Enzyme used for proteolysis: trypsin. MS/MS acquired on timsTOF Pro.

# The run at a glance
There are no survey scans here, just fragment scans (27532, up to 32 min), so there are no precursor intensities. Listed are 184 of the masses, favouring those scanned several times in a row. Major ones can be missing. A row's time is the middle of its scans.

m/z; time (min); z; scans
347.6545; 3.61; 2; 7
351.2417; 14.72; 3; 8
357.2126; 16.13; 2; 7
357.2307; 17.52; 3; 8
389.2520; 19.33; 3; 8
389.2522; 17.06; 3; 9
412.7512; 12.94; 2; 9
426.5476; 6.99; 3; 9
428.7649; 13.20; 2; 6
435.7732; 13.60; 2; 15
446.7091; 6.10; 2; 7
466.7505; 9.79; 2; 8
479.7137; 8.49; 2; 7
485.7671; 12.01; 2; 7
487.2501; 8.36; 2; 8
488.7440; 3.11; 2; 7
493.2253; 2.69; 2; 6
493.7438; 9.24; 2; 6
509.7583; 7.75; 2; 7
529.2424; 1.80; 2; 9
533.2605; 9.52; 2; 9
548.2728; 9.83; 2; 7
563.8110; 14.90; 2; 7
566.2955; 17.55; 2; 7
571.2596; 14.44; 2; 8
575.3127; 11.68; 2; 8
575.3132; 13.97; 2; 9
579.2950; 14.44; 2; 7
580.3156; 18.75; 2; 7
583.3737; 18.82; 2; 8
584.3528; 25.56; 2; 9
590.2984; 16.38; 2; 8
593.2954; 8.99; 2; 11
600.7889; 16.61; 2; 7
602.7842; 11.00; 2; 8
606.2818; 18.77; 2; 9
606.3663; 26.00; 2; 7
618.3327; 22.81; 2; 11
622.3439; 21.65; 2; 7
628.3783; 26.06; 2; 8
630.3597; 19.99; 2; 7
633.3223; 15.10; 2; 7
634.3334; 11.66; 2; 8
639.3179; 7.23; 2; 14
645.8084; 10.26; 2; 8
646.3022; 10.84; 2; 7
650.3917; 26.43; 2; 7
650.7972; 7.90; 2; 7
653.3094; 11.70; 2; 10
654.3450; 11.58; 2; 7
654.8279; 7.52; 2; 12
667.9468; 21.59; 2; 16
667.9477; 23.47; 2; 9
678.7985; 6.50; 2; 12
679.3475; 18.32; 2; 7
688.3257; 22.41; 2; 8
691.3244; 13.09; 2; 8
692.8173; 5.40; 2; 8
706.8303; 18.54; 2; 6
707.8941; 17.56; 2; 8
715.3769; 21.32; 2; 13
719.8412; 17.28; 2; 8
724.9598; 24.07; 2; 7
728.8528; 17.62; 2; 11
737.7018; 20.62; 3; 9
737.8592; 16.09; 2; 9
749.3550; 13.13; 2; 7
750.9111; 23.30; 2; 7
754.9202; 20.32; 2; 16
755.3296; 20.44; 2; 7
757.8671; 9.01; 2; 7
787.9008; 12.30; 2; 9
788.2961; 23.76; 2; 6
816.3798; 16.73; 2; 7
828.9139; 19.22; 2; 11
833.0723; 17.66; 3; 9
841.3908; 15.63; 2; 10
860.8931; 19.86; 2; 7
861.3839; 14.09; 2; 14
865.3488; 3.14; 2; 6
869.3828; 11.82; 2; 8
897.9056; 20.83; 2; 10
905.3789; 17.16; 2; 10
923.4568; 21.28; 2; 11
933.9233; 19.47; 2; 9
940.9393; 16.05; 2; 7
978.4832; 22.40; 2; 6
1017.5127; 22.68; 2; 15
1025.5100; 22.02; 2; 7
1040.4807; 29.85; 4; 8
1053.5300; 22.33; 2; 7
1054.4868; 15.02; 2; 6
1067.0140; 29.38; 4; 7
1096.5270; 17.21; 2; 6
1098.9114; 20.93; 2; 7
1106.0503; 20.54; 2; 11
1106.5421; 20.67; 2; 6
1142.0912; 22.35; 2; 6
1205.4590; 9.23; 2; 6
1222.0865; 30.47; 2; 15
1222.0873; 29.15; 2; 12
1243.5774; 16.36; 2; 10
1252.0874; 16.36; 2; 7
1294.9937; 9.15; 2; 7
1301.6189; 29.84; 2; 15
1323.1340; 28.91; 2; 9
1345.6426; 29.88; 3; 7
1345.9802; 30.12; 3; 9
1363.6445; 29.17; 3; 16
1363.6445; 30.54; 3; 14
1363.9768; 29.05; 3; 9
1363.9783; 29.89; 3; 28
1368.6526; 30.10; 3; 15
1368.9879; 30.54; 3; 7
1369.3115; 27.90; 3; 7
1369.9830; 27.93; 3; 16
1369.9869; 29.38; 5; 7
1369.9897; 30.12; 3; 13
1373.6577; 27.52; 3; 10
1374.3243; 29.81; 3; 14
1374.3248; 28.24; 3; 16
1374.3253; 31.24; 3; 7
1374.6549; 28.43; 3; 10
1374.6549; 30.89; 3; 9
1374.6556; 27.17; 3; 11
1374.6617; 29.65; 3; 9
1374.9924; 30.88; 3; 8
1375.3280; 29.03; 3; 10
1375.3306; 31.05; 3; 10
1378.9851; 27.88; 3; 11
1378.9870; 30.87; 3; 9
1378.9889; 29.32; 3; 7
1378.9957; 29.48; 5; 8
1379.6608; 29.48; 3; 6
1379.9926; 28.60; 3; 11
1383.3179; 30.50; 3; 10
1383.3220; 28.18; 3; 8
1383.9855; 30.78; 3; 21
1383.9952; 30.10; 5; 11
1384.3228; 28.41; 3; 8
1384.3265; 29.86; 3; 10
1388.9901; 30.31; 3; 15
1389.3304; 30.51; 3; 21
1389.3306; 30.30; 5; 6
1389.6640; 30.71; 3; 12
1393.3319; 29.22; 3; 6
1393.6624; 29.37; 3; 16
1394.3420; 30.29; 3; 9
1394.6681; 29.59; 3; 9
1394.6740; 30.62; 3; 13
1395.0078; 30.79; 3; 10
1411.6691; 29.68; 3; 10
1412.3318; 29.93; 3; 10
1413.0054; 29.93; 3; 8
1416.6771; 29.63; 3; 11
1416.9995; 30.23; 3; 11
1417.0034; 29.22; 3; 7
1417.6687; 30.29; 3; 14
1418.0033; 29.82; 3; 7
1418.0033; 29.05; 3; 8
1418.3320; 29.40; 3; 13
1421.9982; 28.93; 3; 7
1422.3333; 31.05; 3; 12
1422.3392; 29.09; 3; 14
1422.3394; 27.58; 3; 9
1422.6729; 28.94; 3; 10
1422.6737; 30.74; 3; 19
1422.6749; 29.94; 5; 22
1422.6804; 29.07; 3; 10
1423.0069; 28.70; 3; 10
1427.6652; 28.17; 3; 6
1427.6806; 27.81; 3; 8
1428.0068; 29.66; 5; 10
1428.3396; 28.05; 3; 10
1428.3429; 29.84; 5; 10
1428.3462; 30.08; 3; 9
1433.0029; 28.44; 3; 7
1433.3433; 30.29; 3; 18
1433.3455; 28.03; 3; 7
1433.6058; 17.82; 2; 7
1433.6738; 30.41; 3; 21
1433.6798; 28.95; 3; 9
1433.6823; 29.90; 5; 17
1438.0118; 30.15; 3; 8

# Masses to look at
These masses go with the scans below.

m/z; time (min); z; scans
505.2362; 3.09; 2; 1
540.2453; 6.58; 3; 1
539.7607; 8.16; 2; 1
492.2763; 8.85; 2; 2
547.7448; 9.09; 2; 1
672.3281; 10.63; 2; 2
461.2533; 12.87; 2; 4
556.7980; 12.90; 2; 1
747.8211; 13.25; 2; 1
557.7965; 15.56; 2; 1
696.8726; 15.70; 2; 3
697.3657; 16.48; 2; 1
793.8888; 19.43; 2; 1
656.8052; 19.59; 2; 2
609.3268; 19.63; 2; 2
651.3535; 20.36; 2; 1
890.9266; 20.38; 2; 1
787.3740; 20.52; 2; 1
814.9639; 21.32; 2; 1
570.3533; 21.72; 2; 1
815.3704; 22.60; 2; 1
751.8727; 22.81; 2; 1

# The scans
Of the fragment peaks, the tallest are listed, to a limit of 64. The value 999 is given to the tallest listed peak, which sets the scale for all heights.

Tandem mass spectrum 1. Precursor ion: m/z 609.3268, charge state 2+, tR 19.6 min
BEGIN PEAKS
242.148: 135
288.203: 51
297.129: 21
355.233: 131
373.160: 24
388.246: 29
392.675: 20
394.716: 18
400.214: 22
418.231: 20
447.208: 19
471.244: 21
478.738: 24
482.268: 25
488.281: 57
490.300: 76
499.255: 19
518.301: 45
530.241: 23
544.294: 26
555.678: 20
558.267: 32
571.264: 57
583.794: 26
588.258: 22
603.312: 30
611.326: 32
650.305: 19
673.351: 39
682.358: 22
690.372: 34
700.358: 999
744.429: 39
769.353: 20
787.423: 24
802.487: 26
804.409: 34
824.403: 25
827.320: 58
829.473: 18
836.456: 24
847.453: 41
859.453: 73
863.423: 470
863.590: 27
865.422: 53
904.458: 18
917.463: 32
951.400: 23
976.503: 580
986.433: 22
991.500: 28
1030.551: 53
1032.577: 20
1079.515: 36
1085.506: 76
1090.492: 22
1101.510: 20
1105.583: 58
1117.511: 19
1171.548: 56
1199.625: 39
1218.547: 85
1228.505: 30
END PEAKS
Interpreted peaks: y2 +LR at 288.203, y4 +AE at 488.281, y5 +D at 603.312, y6 +P at 700.358, y7 +Y at 863.423, y8 +L at 976.503, b2 +LQ at 242.148, b3 +L at 355.233, b4 +Y at 518.301, y3-NH3 at 400.214, y6-H2O at 682.358, a4 at 490.300
Plausible peptides:
1) LQLYPDAELR, probability 99%

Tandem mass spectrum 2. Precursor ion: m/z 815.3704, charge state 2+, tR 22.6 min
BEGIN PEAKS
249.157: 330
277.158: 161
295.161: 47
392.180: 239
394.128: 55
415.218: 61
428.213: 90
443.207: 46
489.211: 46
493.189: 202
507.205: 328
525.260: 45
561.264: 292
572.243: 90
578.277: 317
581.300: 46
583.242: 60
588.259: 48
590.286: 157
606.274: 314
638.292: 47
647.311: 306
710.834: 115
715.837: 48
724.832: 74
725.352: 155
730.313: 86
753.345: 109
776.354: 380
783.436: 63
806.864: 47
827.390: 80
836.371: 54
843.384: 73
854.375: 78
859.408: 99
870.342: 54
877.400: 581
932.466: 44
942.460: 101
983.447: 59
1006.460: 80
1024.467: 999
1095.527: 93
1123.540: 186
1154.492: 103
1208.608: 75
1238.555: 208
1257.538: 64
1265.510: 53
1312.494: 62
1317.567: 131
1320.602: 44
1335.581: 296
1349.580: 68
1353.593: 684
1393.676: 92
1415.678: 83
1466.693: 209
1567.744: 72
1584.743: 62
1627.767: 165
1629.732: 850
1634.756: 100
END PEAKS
Interpreted peaks: y2 +LY at 295.161, y5 +HGT at 590.286, y6 +G at 647.311, y7 +E at 776.354, y8 +T at 877.400, y9 +F at 1024.467, y10 +V at 1123.540, y11 +D at 1238.555, y12 +D at 1353.593, y13 +I at 1466.693, b2 +YI at 277.158, b3 +D at 392.180, b4 +D at 507.205, b5 +V at 606.274, b6 +F at 753.345, b8 +TE at 983.447, b12 at 1335.581, b13++ +L at 724.832, y9-H2O at 1006.460, b5-H2O at 588.259, b7-H2O at 836.371, b12-H2O at 1317.567, b13-H2O++ at 715.837, a2 at 249.157, a5 at 578.277, a6 at 725.352, precursor-NH3++ at 806.864, precursor at 1629.732
Plausible peptides:
1) YIDDVFTEGHGTLY, probability 99%

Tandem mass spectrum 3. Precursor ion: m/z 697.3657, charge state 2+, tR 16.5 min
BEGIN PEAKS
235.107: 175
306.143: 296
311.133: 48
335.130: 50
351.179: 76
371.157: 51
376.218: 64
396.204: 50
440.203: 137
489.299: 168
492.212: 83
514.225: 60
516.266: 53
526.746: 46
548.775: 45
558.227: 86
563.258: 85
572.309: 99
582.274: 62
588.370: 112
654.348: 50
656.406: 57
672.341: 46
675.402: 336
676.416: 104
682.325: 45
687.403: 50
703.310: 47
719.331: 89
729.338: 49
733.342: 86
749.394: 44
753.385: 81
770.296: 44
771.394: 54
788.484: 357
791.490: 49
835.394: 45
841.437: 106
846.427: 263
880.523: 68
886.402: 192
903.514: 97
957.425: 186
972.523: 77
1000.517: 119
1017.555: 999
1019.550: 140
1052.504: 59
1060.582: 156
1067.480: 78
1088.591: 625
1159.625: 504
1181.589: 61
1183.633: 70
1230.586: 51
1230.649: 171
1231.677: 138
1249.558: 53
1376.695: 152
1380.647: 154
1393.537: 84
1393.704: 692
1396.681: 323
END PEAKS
Interpreted peaks: y4 at 376.218, y5 +I at 489.299, y6 +V at 588.370, y7 +S at 675.402, y8 +L at 788.484, y9 +N(+0.98) at 903.514, y10 +N at 1017.555, y11 +A at 1088.591, y12 +A at 1159.625, b2 +YA at 235.107, b3 +A at 306.143, b7 at 719.331, b13-NH3 at 1230.586
Plausible peptides:
1) YAAANN(+0.98)LSVIGATK, probability 85%
2) YAAAN(+0.98)NLSVIGATK, probability 15%
The site of the modification is ambiguous.

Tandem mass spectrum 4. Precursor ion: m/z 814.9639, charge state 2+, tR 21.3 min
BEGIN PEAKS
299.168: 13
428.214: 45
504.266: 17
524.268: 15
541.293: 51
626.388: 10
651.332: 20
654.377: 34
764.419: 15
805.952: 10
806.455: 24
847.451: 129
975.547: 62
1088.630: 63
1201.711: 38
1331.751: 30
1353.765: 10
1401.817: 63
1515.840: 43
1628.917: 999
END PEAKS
Interpreted peaks: y4 at 504.266, y5 +F at 651.332, y7 +PV at 847.451, y8 +K at 975.547, y9 +I at 1088.630, y10 +I at 1201.711, y12 +AE at 1401.817, y13 +N at 1515.840, b3 +LNA at 299.168, b4 +E at 428.214, b5 +I at 541.293, b6 +I at 654.377, b12 at 1353.765, b5-NH3 at 524.268, a6 at 626.388, precursor-H2O++ at 805.952, precursor-NH3++ at 806.455, precursor at 1628.917
Plausible peptides:
1) LNAEIIKPVFLDEK, probability 99%

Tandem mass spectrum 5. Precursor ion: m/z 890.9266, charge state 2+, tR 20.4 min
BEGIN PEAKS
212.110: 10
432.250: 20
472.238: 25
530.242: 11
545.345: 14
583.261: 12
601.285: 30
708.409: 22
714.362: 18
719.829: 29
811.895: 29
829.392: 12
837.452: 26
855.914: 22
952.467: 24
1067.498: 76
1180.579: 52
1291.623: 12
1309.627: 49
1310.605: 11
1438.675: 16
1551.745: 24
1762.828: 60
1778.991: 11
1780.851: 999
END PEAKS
Interpreted peaks: y3 +KER at 432.250, y4 +L at 545.345, y5 +Y at 708.409, y6 +E at 837.452, y7 +D at 952.467, y8 +D at 1067.498, y9 +L at 1180.579, y10 +E at 1309.627, y11 +E at 1438.675, y11++ at 719.829, y12 +L at 1551.745, y13++ +A at 811.895, b5 at 472.238, b6 +E at 601.285, b7 +L at 714.362, b8 +D at 829.392, y10-H2O at 1291.623, b6-H2O at 583.261, precursor at 1780.851
Plausible peptides:
1) ASALEELDDEYLKER, probability 99%

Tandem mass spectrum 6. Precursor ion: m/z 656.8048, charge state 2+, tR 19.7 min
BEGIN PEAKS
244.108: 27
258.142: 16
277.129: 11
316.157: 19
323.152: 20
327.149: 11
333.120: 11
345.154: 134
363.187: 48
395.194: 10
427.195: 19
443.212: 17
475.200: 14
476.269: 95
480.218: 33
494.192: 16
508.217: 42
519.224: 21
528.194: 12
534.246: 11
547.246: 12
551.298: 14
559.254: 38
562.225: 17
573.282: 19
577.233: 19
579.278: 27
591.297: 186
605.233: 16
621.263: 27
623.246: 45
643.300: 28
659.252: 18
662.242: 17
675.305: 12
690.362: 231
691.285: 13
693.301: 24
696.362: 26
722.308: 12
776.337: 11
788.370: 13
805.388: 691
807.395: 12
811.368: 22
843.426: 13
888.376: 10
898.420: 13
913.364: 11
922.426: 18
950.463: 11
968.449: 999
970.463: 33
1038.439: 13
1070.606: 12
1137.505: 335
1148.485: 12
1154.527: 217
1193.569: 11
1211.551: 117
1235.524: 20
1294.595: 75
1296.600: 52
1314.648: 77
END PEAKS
Interpreted peaks: y3 +SEK at 363.187, y4 +L at 476.269, y5 +D at 591.297, y6 +V at 690.362, y7 +D at 805.388, y8 +Y at 968.449, y9 +W at 1154.527, y10 +G at 1211.551, b3 +TGW at 345.154, b4 +Y at 508.217, b5 +D at 623.246, b6 +V at 722.308, y2-H2O at 258.142, y5-H2O at 573.282, y7-NH3 at 788.370, y9-NH3 at 1137.505, b3-H2O at 327.149, b5-H2O at 605.233, b10-H2O at 1148.485, a4 at 480.218, internal GW at 244.108, internal DVDL at 443.212
Plausible peptides:
1) TGWYDVDLSEK, probability 99%

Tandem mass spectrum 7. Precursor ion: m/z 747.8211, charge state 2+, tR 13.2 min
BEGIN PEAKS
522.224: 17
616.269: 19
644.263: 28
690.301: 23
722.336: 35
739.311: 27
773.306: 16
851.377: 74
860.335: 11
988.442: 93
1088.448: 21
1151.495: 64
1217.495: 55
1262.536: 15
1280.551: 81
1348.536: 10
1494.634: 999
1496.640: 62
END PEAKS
Interpreted peaks: y4 at 522.224, y6 +SI at 722.336, y7 +E at 851.377, y8 +H at 988.442, y9 +Y at 1151.495, y10 +E at 1280.551, y11++ +V at 690.301, b5 at 644.263, b6 +E at 773.306, b7 +S at 860.335, b9 +ID at 1088.448, b10 +E at 1217.495, b11 +M at 1348.536, y10-H2O at 1262.536, a5 at 616.269, precursor-NH3++ at 739.311, precursor at 1494.634
Plausible peptides:
1) DVEYHESIDEMK, probability 99%

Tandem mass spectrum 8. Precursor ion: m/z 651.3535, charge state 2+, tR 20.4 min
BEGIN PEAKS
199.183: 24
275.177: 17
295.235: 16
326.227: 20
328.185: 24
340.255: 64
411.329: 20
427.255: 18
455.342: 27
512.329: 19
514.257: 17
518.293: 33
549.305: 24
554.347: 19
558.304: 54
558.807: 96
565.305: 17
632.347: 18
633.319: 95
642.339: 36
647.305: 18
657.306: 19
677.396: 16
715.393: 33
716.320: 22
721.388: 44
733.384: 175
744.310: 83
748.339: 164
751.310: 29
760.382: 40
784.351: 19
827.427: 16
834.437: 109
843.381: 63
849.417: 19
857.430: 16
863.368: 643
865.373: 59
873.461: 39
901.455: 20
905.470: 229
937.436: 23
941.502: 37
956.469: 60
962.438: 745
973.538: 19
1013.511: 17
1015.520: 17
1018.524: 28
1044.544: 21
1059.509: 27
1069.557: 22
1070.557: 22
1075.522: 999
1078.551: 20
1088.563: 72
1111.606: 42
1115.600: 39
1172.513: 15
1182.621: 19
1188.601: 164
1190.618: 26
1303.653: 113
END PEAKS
Interpreted peaks: y4 at 518.293, y5 +D at 633.319, y6 +D at 748.339, y7 +D at 863.368, y8 +V at 962.438, y9 +L at 1075.522, y10 +L at 1188.601, b3 +ILL at 340.255, b5 +VD at 554.347, b9 at 1069.557, b10 +L at 1182.621, a2 at 199.183, precursor-H2O++ at 642.339, internal LVD at 328.185, internal DREL at 514.257, b9 isotope at 1070.557
Plausible peptides:
1) ILLVDDDRELT, probability 90%

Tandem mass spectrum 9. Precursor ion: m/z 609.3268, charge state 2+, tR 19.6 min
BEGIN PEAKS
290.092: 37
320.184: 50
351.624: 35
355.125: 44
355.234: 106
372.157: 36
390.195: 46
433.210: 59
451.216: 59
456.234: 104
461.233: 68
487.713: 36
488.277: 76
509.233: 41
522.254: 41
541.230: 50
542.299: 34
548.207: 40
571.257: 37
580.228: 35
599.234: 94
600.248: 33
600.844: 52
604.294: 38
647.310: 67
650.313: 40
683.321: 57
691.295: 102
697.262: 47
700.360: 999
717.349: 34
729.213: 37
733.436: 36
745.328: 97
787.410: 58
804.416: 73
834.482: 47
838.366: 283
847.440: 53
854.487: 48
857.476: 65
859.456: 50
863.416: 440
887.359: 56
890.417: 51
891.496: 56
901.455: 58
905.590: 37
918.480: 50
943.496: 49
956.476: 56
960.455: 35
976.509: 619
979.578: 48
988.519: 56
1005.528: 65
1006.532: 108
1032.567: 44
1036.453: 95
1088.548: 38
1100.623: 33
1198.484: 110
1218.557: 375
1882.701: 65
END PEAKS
Same precursor as scan 1 and at about the same time. The peaks in common include scan 1's b3, y4, y6, y7 and y8.
Interpreted peaks: y4 at 488.277, y6 +PD at 700.360, y7 +Y at 863.416, y8 +L at 976.509, b3 +LQL at 355.234
Plausible peptides:
1) LQLYPDAELR, probability 65%
2) another sequence or form, probability 35%

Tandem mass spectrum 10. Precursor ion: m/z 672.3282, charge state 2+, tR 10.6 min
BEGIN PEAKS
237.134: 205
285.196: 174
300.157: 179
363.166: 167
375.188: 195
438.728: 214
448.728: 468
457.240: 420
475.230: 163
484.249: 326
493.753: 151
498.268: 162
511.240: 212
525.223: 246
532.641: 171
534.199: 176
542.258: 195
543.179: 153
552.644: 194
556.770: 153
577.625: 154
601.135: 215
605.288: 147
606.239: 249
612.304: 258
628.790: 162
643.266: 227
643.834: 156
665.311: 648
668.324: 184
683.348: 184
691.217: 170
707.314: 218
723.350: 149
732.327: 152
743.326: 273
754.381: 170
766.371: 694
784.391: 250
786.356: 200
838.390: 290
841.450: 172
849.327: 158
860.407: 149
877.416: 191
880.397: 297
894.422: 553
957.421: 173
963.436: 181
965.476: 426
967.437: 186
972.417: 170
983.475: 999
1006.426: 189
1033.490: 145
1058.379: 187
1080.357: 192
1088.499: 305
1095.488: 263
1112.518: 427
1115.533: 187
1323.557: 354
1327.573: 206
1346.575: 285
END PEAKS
Interpreted peaks: b4 at 498.268, b5 +N at 612.304, b6 +A at 683.348, b7 +T at 784.391, b9 +QA at 983.475, b10 +E at 1112.518, y5-H2O at 542.258, y9-NH3 at 957.421, b7-H2O at 766.371, b8-H2O at 894.422, b9-H2O at 965.476, b10-NH3 at 1095.488, internal LQQN at 484.249
Plausible peptides:
1) QLQQNATQAEVN, probability 99%

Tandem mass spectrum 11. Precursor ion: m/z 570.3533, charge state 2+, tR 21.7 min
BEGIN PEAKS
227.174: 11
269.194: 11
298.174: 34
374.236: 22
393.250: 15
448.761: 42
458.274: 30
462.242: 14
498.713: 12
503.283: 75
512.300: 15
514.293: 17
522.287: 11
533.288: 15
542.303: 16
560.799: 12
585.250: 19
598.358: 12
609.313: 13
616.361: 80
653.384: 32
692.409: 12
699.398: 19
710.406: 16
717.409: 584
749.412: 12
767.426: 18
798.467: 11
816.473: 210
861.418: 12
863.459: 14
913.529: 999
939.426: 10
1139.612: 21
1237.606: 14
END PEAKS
Interpreted peaks: y4 at 374.236, y5 +E at 503.283, y6 +L at 616.361, y7 +T at 717.409, y8 +V at 816.473, y9 +P at 913.529, b2 +LI at 227.174, y6-H2O at 598.358, y7-H2O at 699.398, y8-H2O at 798.467, internal PVT at 298.174, internal PVTLEL at 653.384
Plausible peptides:
1) LIPVTLELGGK, probability 50%
2) IIPVTLELGGK, probability 50%
The I/L forms fit the peaks equally well.

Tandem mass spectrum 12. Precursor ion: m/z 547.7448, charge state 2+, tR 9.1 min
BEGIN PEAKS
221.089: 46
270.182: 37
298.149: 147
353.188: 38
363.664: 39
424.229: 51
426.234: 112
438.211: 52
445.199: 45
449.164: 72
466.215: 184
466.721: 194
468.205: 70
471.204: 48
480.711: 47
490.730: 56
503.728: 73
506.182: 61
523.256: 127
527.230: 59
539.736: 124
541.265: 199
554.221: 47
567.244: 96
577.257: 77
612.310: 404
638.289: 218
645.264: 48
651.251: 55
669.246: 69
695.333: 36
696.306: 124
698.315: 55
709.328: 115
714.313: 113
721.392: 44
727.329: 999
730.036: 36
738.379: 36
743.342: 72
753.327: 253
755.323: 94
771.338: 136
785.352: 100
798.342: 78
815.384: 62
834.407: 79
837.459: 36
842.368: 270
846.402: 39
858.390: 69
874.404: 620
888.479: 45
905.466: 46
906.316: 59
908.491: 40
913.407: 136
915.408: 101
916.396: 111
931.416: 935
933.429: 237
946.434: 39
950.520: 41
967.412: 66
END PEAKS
Interpreted peaks: y3 +HAA at 298.149, y5 +DK at 541.265, y6 +A at 612.310, y7 +D at 727.329, y8 +F at 874.404, y9 +G at 931.416, y9++ at 466.215, b2 +YG at 221.089, b5 +FDA at 554.221, b6 +D at 669.246, y5-H2O at 523.256, y7-H2O at 709.328, y9-H2O at 913.407, b6-H2O at 651.251, b8-H2O at 916.396, internal FDAD at 449.164, y9++ isotope at 466.721
Plausible peptides:
1) YGFDADKHAA, probability 99%

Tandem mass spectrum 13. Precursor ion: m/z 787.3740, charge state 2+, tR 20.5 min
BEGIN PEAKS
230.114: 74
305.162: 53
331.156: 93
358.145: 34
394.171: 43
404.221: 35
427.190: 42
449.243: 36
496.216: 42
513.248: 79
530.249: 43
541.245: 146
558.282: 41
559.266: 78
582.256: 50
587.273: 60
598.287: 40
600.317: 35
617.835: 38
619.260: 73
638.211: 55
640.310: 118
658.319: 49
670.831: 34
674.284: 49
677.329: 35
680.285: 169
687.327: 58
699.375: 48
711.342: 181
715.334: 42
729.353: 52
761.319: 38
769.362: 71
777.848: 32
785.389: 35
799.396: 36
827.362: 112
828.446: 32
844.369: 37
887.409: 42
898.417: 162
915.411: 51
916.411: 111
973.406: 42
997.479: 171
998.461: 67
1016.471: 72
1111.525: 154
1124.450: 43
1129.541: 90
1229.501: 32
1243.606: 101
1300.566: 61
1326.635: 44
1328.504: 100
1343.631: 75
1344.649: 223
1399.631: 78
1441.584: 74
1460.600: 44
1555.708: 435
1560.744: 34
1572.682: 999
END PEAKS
Interpreted peaks: y2 +PN at 230.114, y3 +T at 331.156, y5 +IN at 558.282, b6 at 658.319, b7 +A at 729.353, b8 +D at 844.369, b9 +A at 915.411, b10 +T at 1016.471, b11 +I at 1129.541, b12 +N at 1243.606, b13 +T at 1344.649, y4-H2O at 427.190, y9-H2O at 898.417, y10-H2O at 997.479, b4-H2O at 394.171, b5-H2O at 541.245, b6-H2O at 640.310, b7-H2O at 711.342, b8-NH3 at 827.362, b10-H2O at 998.461, b11-H2O at 1111.525, b13-H2O at 1326.635
Plausible peptides:
1) EPQGFVADATINTPN, probability 99%

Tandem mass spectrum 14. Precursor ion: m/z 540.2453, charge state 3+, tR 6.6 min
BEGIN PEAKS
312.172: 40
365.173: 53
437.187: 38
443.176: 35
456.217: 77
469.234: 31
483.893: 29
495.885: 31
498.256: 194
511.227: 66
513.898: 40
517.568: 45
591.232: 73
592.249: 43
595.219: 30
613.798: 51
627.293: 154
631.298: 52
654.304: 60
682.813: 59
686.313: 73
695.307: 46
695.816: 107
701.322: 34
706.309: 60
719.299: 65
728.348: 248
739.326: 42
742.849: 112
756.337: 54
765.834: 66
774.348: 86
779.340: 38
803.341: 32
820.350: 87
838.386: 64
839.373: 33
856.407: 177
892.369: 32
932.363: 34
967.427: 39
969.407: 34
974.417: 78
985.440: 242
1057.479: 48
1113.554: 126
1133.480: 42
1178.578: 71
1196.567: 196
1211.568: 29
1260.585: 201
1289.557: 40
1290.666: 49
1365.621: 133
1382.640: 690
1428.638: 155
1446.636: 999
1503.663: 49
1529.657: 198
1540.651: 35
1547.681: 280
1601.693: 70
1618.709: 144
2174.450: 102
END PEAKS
Interpreted peaks: y2 +HR at 312.172, y3 +W at 498.256, y4 +E at 627.293, y5 +T at 728.348, y6 +Q at 856.407, y7 +E at 985.440, y8 +K at 1113.554, y9 +M(+15.99) at 1260.585, y10++ +E at 695.307, y11 +G at 1446.636, y12 +T at 1547.681, y12++ at 774.348, y6-H2O at 838.386, y6-NH3 at 839.373, y7-H2O at 967.427, y10-H2O++ at 686.313, y11-CH4SO at 1382.640, y11-H2O at 1428.638, y12-H2O at 1529.657, y12-NH3++ at 765.834, b8-H2O++ at 437.187, b9-H2O at 974.417, b10-CH4SO at 1057.479, b11-H2O at 1289.557
Plausible peptides:
1) ATGEM(+15.99)KEQTEWHR, probability 99%

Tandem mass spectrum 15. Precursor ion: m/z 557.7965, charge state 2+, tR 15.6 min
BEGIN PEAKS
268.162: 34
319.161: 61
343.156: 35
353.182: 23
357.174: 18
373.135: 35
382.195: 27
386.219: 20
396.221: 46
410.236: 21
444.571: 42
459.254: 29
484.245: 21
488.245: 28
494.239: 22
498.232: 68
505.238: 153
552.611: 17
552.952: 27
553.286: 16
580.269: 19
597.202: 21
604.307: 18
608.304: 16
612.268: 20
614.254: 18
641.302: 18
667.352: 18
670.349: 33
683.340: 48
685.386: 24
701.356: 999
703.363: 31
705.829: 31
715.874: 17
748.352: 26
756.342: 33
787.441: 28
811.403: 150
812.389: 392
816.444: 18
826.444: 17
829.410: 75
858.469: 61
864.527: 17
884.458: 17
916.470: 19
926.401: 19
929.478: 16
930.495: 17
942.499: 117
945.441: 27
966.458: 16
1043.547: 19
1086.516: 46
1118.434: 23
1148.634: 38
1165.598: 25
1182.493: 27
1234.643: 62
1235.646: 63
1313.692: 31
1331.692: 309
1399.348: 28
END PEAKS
Interpreted peaks: y3 +DGK at 319.161, y4 +W at 505.238, y5 +V at 604.307, y6 +P at 701.356, y7 +Q at 829.410, y8 +I at 942.499, y9 +T at 1043.547, y6-H2O at 683.340, y7-H2O at 811.403, y7-NH3 at 812.389, b3-H2O at 268.162, b4-H2O at 396.221, internal PVWD at 498.232
Plausible peptides:
1) ATIQPVWDGK, probability 99%

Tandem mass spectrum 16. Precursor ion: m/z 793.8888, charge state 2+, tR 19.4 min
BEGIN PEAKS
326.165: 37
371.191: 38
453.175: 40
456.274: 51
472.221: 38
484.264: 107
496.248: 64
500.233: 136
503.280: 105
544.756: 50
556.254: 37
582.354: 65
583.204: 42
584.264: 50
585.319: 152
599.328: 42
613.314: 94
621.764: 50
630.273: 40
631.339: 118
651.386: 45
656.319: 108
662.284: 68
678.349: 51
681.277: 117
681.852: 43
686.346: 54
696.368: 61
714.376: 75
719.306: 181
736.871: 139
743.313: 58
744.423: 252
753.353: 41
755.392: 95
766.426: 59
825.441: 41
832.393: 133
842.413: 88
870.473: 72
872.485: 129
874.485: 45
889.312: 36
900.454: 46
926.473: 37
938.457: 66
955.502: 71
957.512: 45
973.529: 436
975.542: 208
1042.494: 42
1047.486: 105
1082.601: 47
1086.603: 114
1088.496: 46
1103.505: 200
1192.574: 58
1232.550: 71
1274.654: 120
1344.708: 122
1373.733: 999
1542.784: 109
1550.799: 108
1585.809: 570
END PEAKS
Interpreted peaks: y6 at 662.284, y7 +G at 719.306, y8 +L at 832.393, y11 +GDV at 1103.505, y12 +E at 1232.550, b7 at 656.319, b8 +V at 755.392
Plausible peptides:
1) VAALEGDVLGSYQHGA, probability 90%

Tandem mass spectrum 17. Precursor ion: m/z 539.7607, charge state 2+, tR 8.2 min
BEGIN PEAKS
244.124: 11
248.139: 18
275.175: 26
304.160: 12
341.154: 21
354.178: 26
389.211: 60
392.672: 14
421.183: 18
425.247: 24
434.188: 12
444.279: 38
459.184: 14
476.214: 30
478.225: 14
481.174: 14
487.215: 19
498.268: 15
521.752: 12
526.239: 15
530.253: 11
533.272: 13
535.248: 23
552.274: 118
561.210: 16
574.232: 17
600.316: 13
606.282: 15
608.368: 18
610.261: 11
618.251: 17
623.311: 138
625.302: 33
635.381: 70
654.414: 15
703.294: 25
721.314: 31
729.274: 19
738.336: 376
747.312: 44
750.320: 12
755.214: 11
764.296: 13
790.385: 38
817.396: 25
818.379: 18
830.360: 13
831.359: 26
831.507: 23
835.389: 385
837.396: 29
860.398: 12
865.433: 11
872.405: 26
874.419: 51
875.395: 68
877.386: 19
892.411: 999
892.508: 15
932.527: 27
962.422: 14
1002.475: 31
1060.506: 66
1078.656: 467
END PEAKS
Interpreted peaks: y3 +NQK at 389.211, y4 +Y at 552.274, y5 +A at 623.311, y6 +D at 738.336, y7 +P at 835.389, y8 +G at 892.411, y4-NH3 at 535.248, y5-NH3 at 606.282, y6-NH3 at 721.314
Plausible peptides:
1) SVGPDAYNQK, probability 99%

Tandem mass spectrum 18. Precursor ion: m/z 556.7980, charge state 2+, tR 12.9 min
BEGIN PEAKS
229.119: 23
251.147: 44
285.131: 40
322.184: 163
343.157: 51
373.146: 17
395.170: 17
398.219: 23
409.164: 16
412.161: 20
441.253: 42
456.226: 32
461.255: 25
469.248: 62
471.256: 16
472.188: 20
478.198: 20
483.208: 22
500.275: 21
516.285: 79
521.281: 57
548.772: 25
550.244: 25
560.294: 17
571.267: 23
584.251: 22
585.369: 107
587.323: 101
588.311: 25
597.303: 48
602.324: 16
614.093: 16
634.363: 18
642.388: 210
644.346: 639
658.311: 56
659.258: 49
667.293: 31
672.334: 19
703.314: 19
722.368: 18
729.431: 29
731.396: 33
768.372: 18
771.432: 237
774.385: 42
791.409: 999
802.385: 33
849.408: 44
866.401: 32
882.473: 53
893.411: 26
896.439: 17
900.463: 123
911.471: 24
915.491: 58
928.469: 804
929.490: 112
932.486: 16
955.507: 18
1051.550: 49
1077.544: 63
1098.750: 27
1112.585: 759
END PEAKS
Interpreted peaks: y5 at 516.285, y6 +A at 587.323, y7 +G at 644.346, y8 +F at 791.409, y9 +H at 928.469, y10++ +L at 521.281, b3 +ALH at 322.184, b4 +F at 469.248, b6 +GA at 597.303, b8 +GN at 768.372, y4-H2O at 441.253, y8-NH3 at 774.385, y9-NH3++ at 456.226, precursor at 1112.585, internal LH at 251.147, internal HF at 285.131
Plausible peptides:
1) ALHFGAGNIGR, probability 99%

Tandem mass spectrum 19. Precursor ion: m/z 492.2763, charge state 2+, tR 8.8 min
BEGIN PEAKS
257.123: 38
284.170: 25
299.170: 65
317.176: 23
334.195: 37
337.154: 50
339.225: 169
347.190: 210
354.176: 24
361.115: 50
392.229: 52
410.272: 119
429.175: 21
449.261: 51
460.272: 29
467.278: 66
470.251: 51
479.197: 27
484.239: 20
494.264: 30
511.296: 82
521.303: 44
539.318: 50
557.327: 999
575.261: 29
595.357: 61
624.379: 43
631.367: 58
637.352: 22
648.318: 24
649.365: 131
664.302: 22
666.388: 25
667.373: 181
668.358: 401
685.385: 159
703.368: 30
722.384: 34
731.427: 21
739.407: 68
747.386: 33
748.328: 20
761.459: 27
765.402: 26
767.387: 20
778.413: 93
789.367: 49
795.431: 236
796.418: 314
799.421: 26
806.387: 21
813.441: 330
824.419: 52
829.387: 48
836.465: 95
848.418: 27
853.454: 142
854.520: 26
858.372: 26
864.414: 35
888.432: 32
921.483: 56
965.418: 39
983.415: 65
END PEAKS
Interpreted peaks: y3 +KAE at 347.190, y4 +I at 460.272, y5 +P at 557.327, y6 +Q at 685.385, y7 +Q at 813.441, b3 +AVQ at 299.170, y5-H2O at 539.318, y6-H2O at 667.373, y6-NH3 at 668.358, y7-H2O at 795.431, y7-NH3 at 796.418, internal QQ at 257.123, internal QQP at 354.176, internal PIKA at 410.272
Plausible peptides:
1) AVQQPIKAE, probability 99%

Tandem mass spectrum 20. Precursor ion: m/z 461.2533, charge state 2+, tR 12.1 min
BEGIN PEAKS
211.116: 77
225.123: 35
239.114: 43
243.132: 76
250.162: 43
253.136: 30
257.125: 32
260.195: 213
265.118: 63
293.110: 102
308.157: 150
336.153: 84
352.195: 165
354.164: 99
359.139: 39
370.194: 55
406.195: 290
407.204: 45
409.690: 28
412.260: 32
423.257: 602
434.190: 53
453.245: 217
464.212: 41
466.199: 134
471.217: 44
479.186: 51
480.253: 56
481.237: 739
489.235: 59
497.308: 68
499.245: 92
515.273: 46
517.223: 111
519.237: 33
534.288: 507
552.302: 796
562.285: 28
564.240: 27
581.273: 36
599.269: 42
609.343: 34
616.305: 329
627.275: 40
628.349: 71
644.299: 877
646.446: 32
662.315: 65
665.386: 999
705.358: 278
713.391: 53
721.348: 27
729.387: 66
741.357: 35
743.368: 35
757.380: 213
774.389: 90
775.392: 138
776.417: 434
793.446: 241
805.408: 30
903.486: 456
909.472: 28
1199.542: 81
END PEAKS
Interpreted peaks: y2 +LK at 260.195, y3 +Y at 423.257, y4 +E at 552.302, y5 +L at 665.386, y6 +Q at 793.446, b2 +QQ at 257.125, b4 +LE at 499.245, b5 +Y at 662.315, b6 +L at 775.392, y4-H2O at 534.288, y6-NH3 at 776.417, b2-H2O at 239.114, b3-H2O at 352.195, b4-H2O at 481.237, b5-H2O at 644.299, b6-H2O at 757.380, internal LE-H2O at 225.123, internal LE at 243.132, internal LEY at 406.195
Plausible peptides:
1) QQLEYLK, probability 99%

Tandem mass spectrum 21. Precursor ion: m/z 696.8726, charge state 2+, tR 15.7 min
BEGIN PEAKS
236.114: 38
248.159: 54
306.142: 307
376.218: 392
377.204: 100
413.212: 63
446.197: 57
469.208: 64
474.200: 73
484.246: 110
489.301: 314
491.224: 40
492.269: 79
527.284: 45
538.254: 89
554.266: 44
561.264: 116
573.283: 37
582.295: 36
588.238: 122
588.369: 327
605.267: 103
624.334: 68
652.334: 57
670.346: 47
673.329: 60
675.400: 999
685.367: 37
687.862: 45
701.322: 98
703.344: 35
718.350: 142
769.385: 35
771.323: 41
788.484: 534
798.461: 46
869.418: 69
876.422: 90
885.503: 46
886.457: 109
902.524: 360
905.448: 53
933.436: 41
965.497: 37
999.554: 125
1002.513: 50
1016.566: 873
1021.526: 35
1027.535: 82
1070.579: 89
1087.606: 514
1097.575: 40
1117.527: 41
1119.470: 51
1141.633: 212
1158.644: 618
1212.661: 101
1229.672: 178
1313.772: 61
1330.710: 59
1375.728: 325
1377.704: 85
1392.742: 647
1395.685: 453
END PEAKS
Compared with scan 3, this peptide measures about 0.99 Da lighter. Shared peaks include scan 3's b3, y4, y5, y6, y7 and y8. Moved by the same mass: that scan's b7 to 718.350, y9 to 902.524, y10 to 1016.566, y11 to 1087.606, y12 to 1158.644.
Interpreted peaks: y2 +TK at 248.159, y4 +GA at 376.218, y5 +I at 489.301, y6 +V at 588.369, y7 +S at 675.400, y8 +L at 788.484, y9 +N at 902.524, y10 +N at 1016.566, y11 +A at 1087.606, y12 +A at 1158.644, y13 +A at 1229.672, b3 +YAA at 306.142, b5 +AN at 491.224, b6 +N at 605.267, b7 +L at 718.350, y9-NH3 at 885.503, y11-NH3 at 1070.579, y13-NH3 at 1212.661, b5-NH3 at 474.200, b6-NH3 at 588.238, b7-NH3 at 701.322, precursor-H2O++ at 687.862, precursor at 1392.742, internal ANNL at 413.212
Plausible peptides:
1) YAAANNLSVIGATK, probability 99%

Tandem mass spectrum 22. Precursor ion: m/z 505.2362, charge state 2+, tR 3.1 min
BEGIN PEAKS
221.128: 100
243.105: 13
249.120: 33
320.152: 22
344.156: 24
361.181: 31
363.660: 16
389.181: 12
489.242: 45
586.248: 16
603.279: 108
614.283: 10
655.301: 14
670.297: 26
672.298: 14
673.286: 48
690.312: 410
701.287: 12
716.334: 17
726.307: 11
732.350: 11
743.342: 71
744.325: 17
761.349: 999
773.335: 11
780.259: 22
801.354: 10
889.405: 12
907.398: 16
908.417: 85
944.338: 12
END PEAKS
Interpreted peaks: y3 +GER at 361.181, y4 +Q at 489.242, y5 +N at 603.279, y6 +S at 690.312, y7 +A at 761.349, y8 +F at 908.417, b2 +TF at 249.120, y3-NH3 at 344.156, y6-H2O at 672.298, y6-NH3 at 673.286, y7-H2O at 743.342, y7-NH3 at 744.325, b4-H2O at 389.181, a2 at 221.128, internal NQ at 243.105
Plausible peptides:
1) TFASNQGER, probability 99%

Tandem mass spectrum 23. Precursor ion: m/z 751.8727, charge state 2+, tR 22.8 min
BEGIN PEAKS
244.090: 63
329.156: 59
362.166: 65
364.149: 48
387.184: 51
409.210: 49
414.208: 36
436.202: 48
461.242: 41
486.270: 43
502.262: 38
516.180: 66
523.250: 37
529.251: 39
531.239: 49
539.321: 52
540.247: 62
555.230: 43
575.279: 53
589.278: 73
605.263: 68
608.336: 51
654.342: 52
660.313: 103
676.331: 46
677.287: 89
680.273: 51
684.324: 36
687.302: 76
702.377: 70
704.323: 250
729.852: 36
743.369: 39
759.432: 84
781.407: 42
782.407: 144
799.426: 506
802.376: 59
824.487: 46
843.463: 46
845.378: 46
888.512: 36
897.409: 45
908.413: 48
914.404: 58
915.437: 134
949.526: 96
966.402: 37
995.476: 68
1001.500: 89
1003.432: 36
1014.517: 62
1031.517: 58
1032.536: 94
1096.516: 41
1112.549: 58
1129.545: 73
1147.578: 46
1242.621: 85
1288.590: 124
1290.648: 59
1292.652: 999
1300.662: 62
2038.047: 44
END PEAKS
Interpreted peaks: y4 at 502.262, y6 +LS at 702.377, y7 +P at 799.426, b3 +VFD at 362.166, b4 +V at 461.242, b5 +N at 575.279, b6 +E at 704.323, b9 +PLS at 1001.500, b10 +Q at 1129.545, b11 +I at 1242.621, y2-NH3 at 244.090, y7-H2O at 781.407, y7-NH3 at 782.407, b6-NH3 at 687.302, a6 at 676.331, precursor-NH3++ at 743.369
Plausible peptides:
1) VFDVNEPLSQINQ, probability 99%

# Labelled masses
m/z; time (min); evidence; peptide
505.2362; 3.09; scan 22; TFASNQGER
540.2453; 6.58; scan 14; ATGEM(+15.99)KEQTEWHR
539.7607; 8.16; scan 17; SVGPDAYNQK
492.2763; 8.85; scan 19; AVQQPIKAE
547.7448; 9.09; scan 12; YGFDADKHAA
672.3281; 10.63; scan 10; QLQQNATQAEVN
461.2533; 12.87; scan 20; QQLEYLK
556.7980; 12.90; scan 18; ALHFGAGNIGR
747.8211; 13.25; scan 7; DVEYHESIDEMK
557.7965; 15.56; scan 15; ATIQPVWDGK
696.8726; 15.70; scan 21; YAAANNLSVIGATK
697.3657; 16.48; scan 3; YAAANN(+0.98)LSVIGATK (site uncertain)
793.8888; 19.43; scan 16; VAALEGDVLGSYQHGA
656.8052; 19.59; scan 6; TGWYDVDLSEK
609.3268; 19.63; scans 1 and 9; LQLYPDAELR
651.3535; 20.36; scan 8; ILLVDDDRELT
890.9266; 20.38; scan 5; ASALEELDDEYLKER
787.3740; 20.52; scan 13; EPQGFVADATINTPN
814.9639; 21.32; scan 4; LNAEIIKPVFLDEK
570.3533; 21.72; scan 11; LIPVTLELGGK (I or L uncertain)
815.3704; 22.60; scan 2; YIDDVFTEGHGTLY
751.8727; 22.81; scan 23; VFDVNEPLSQINQ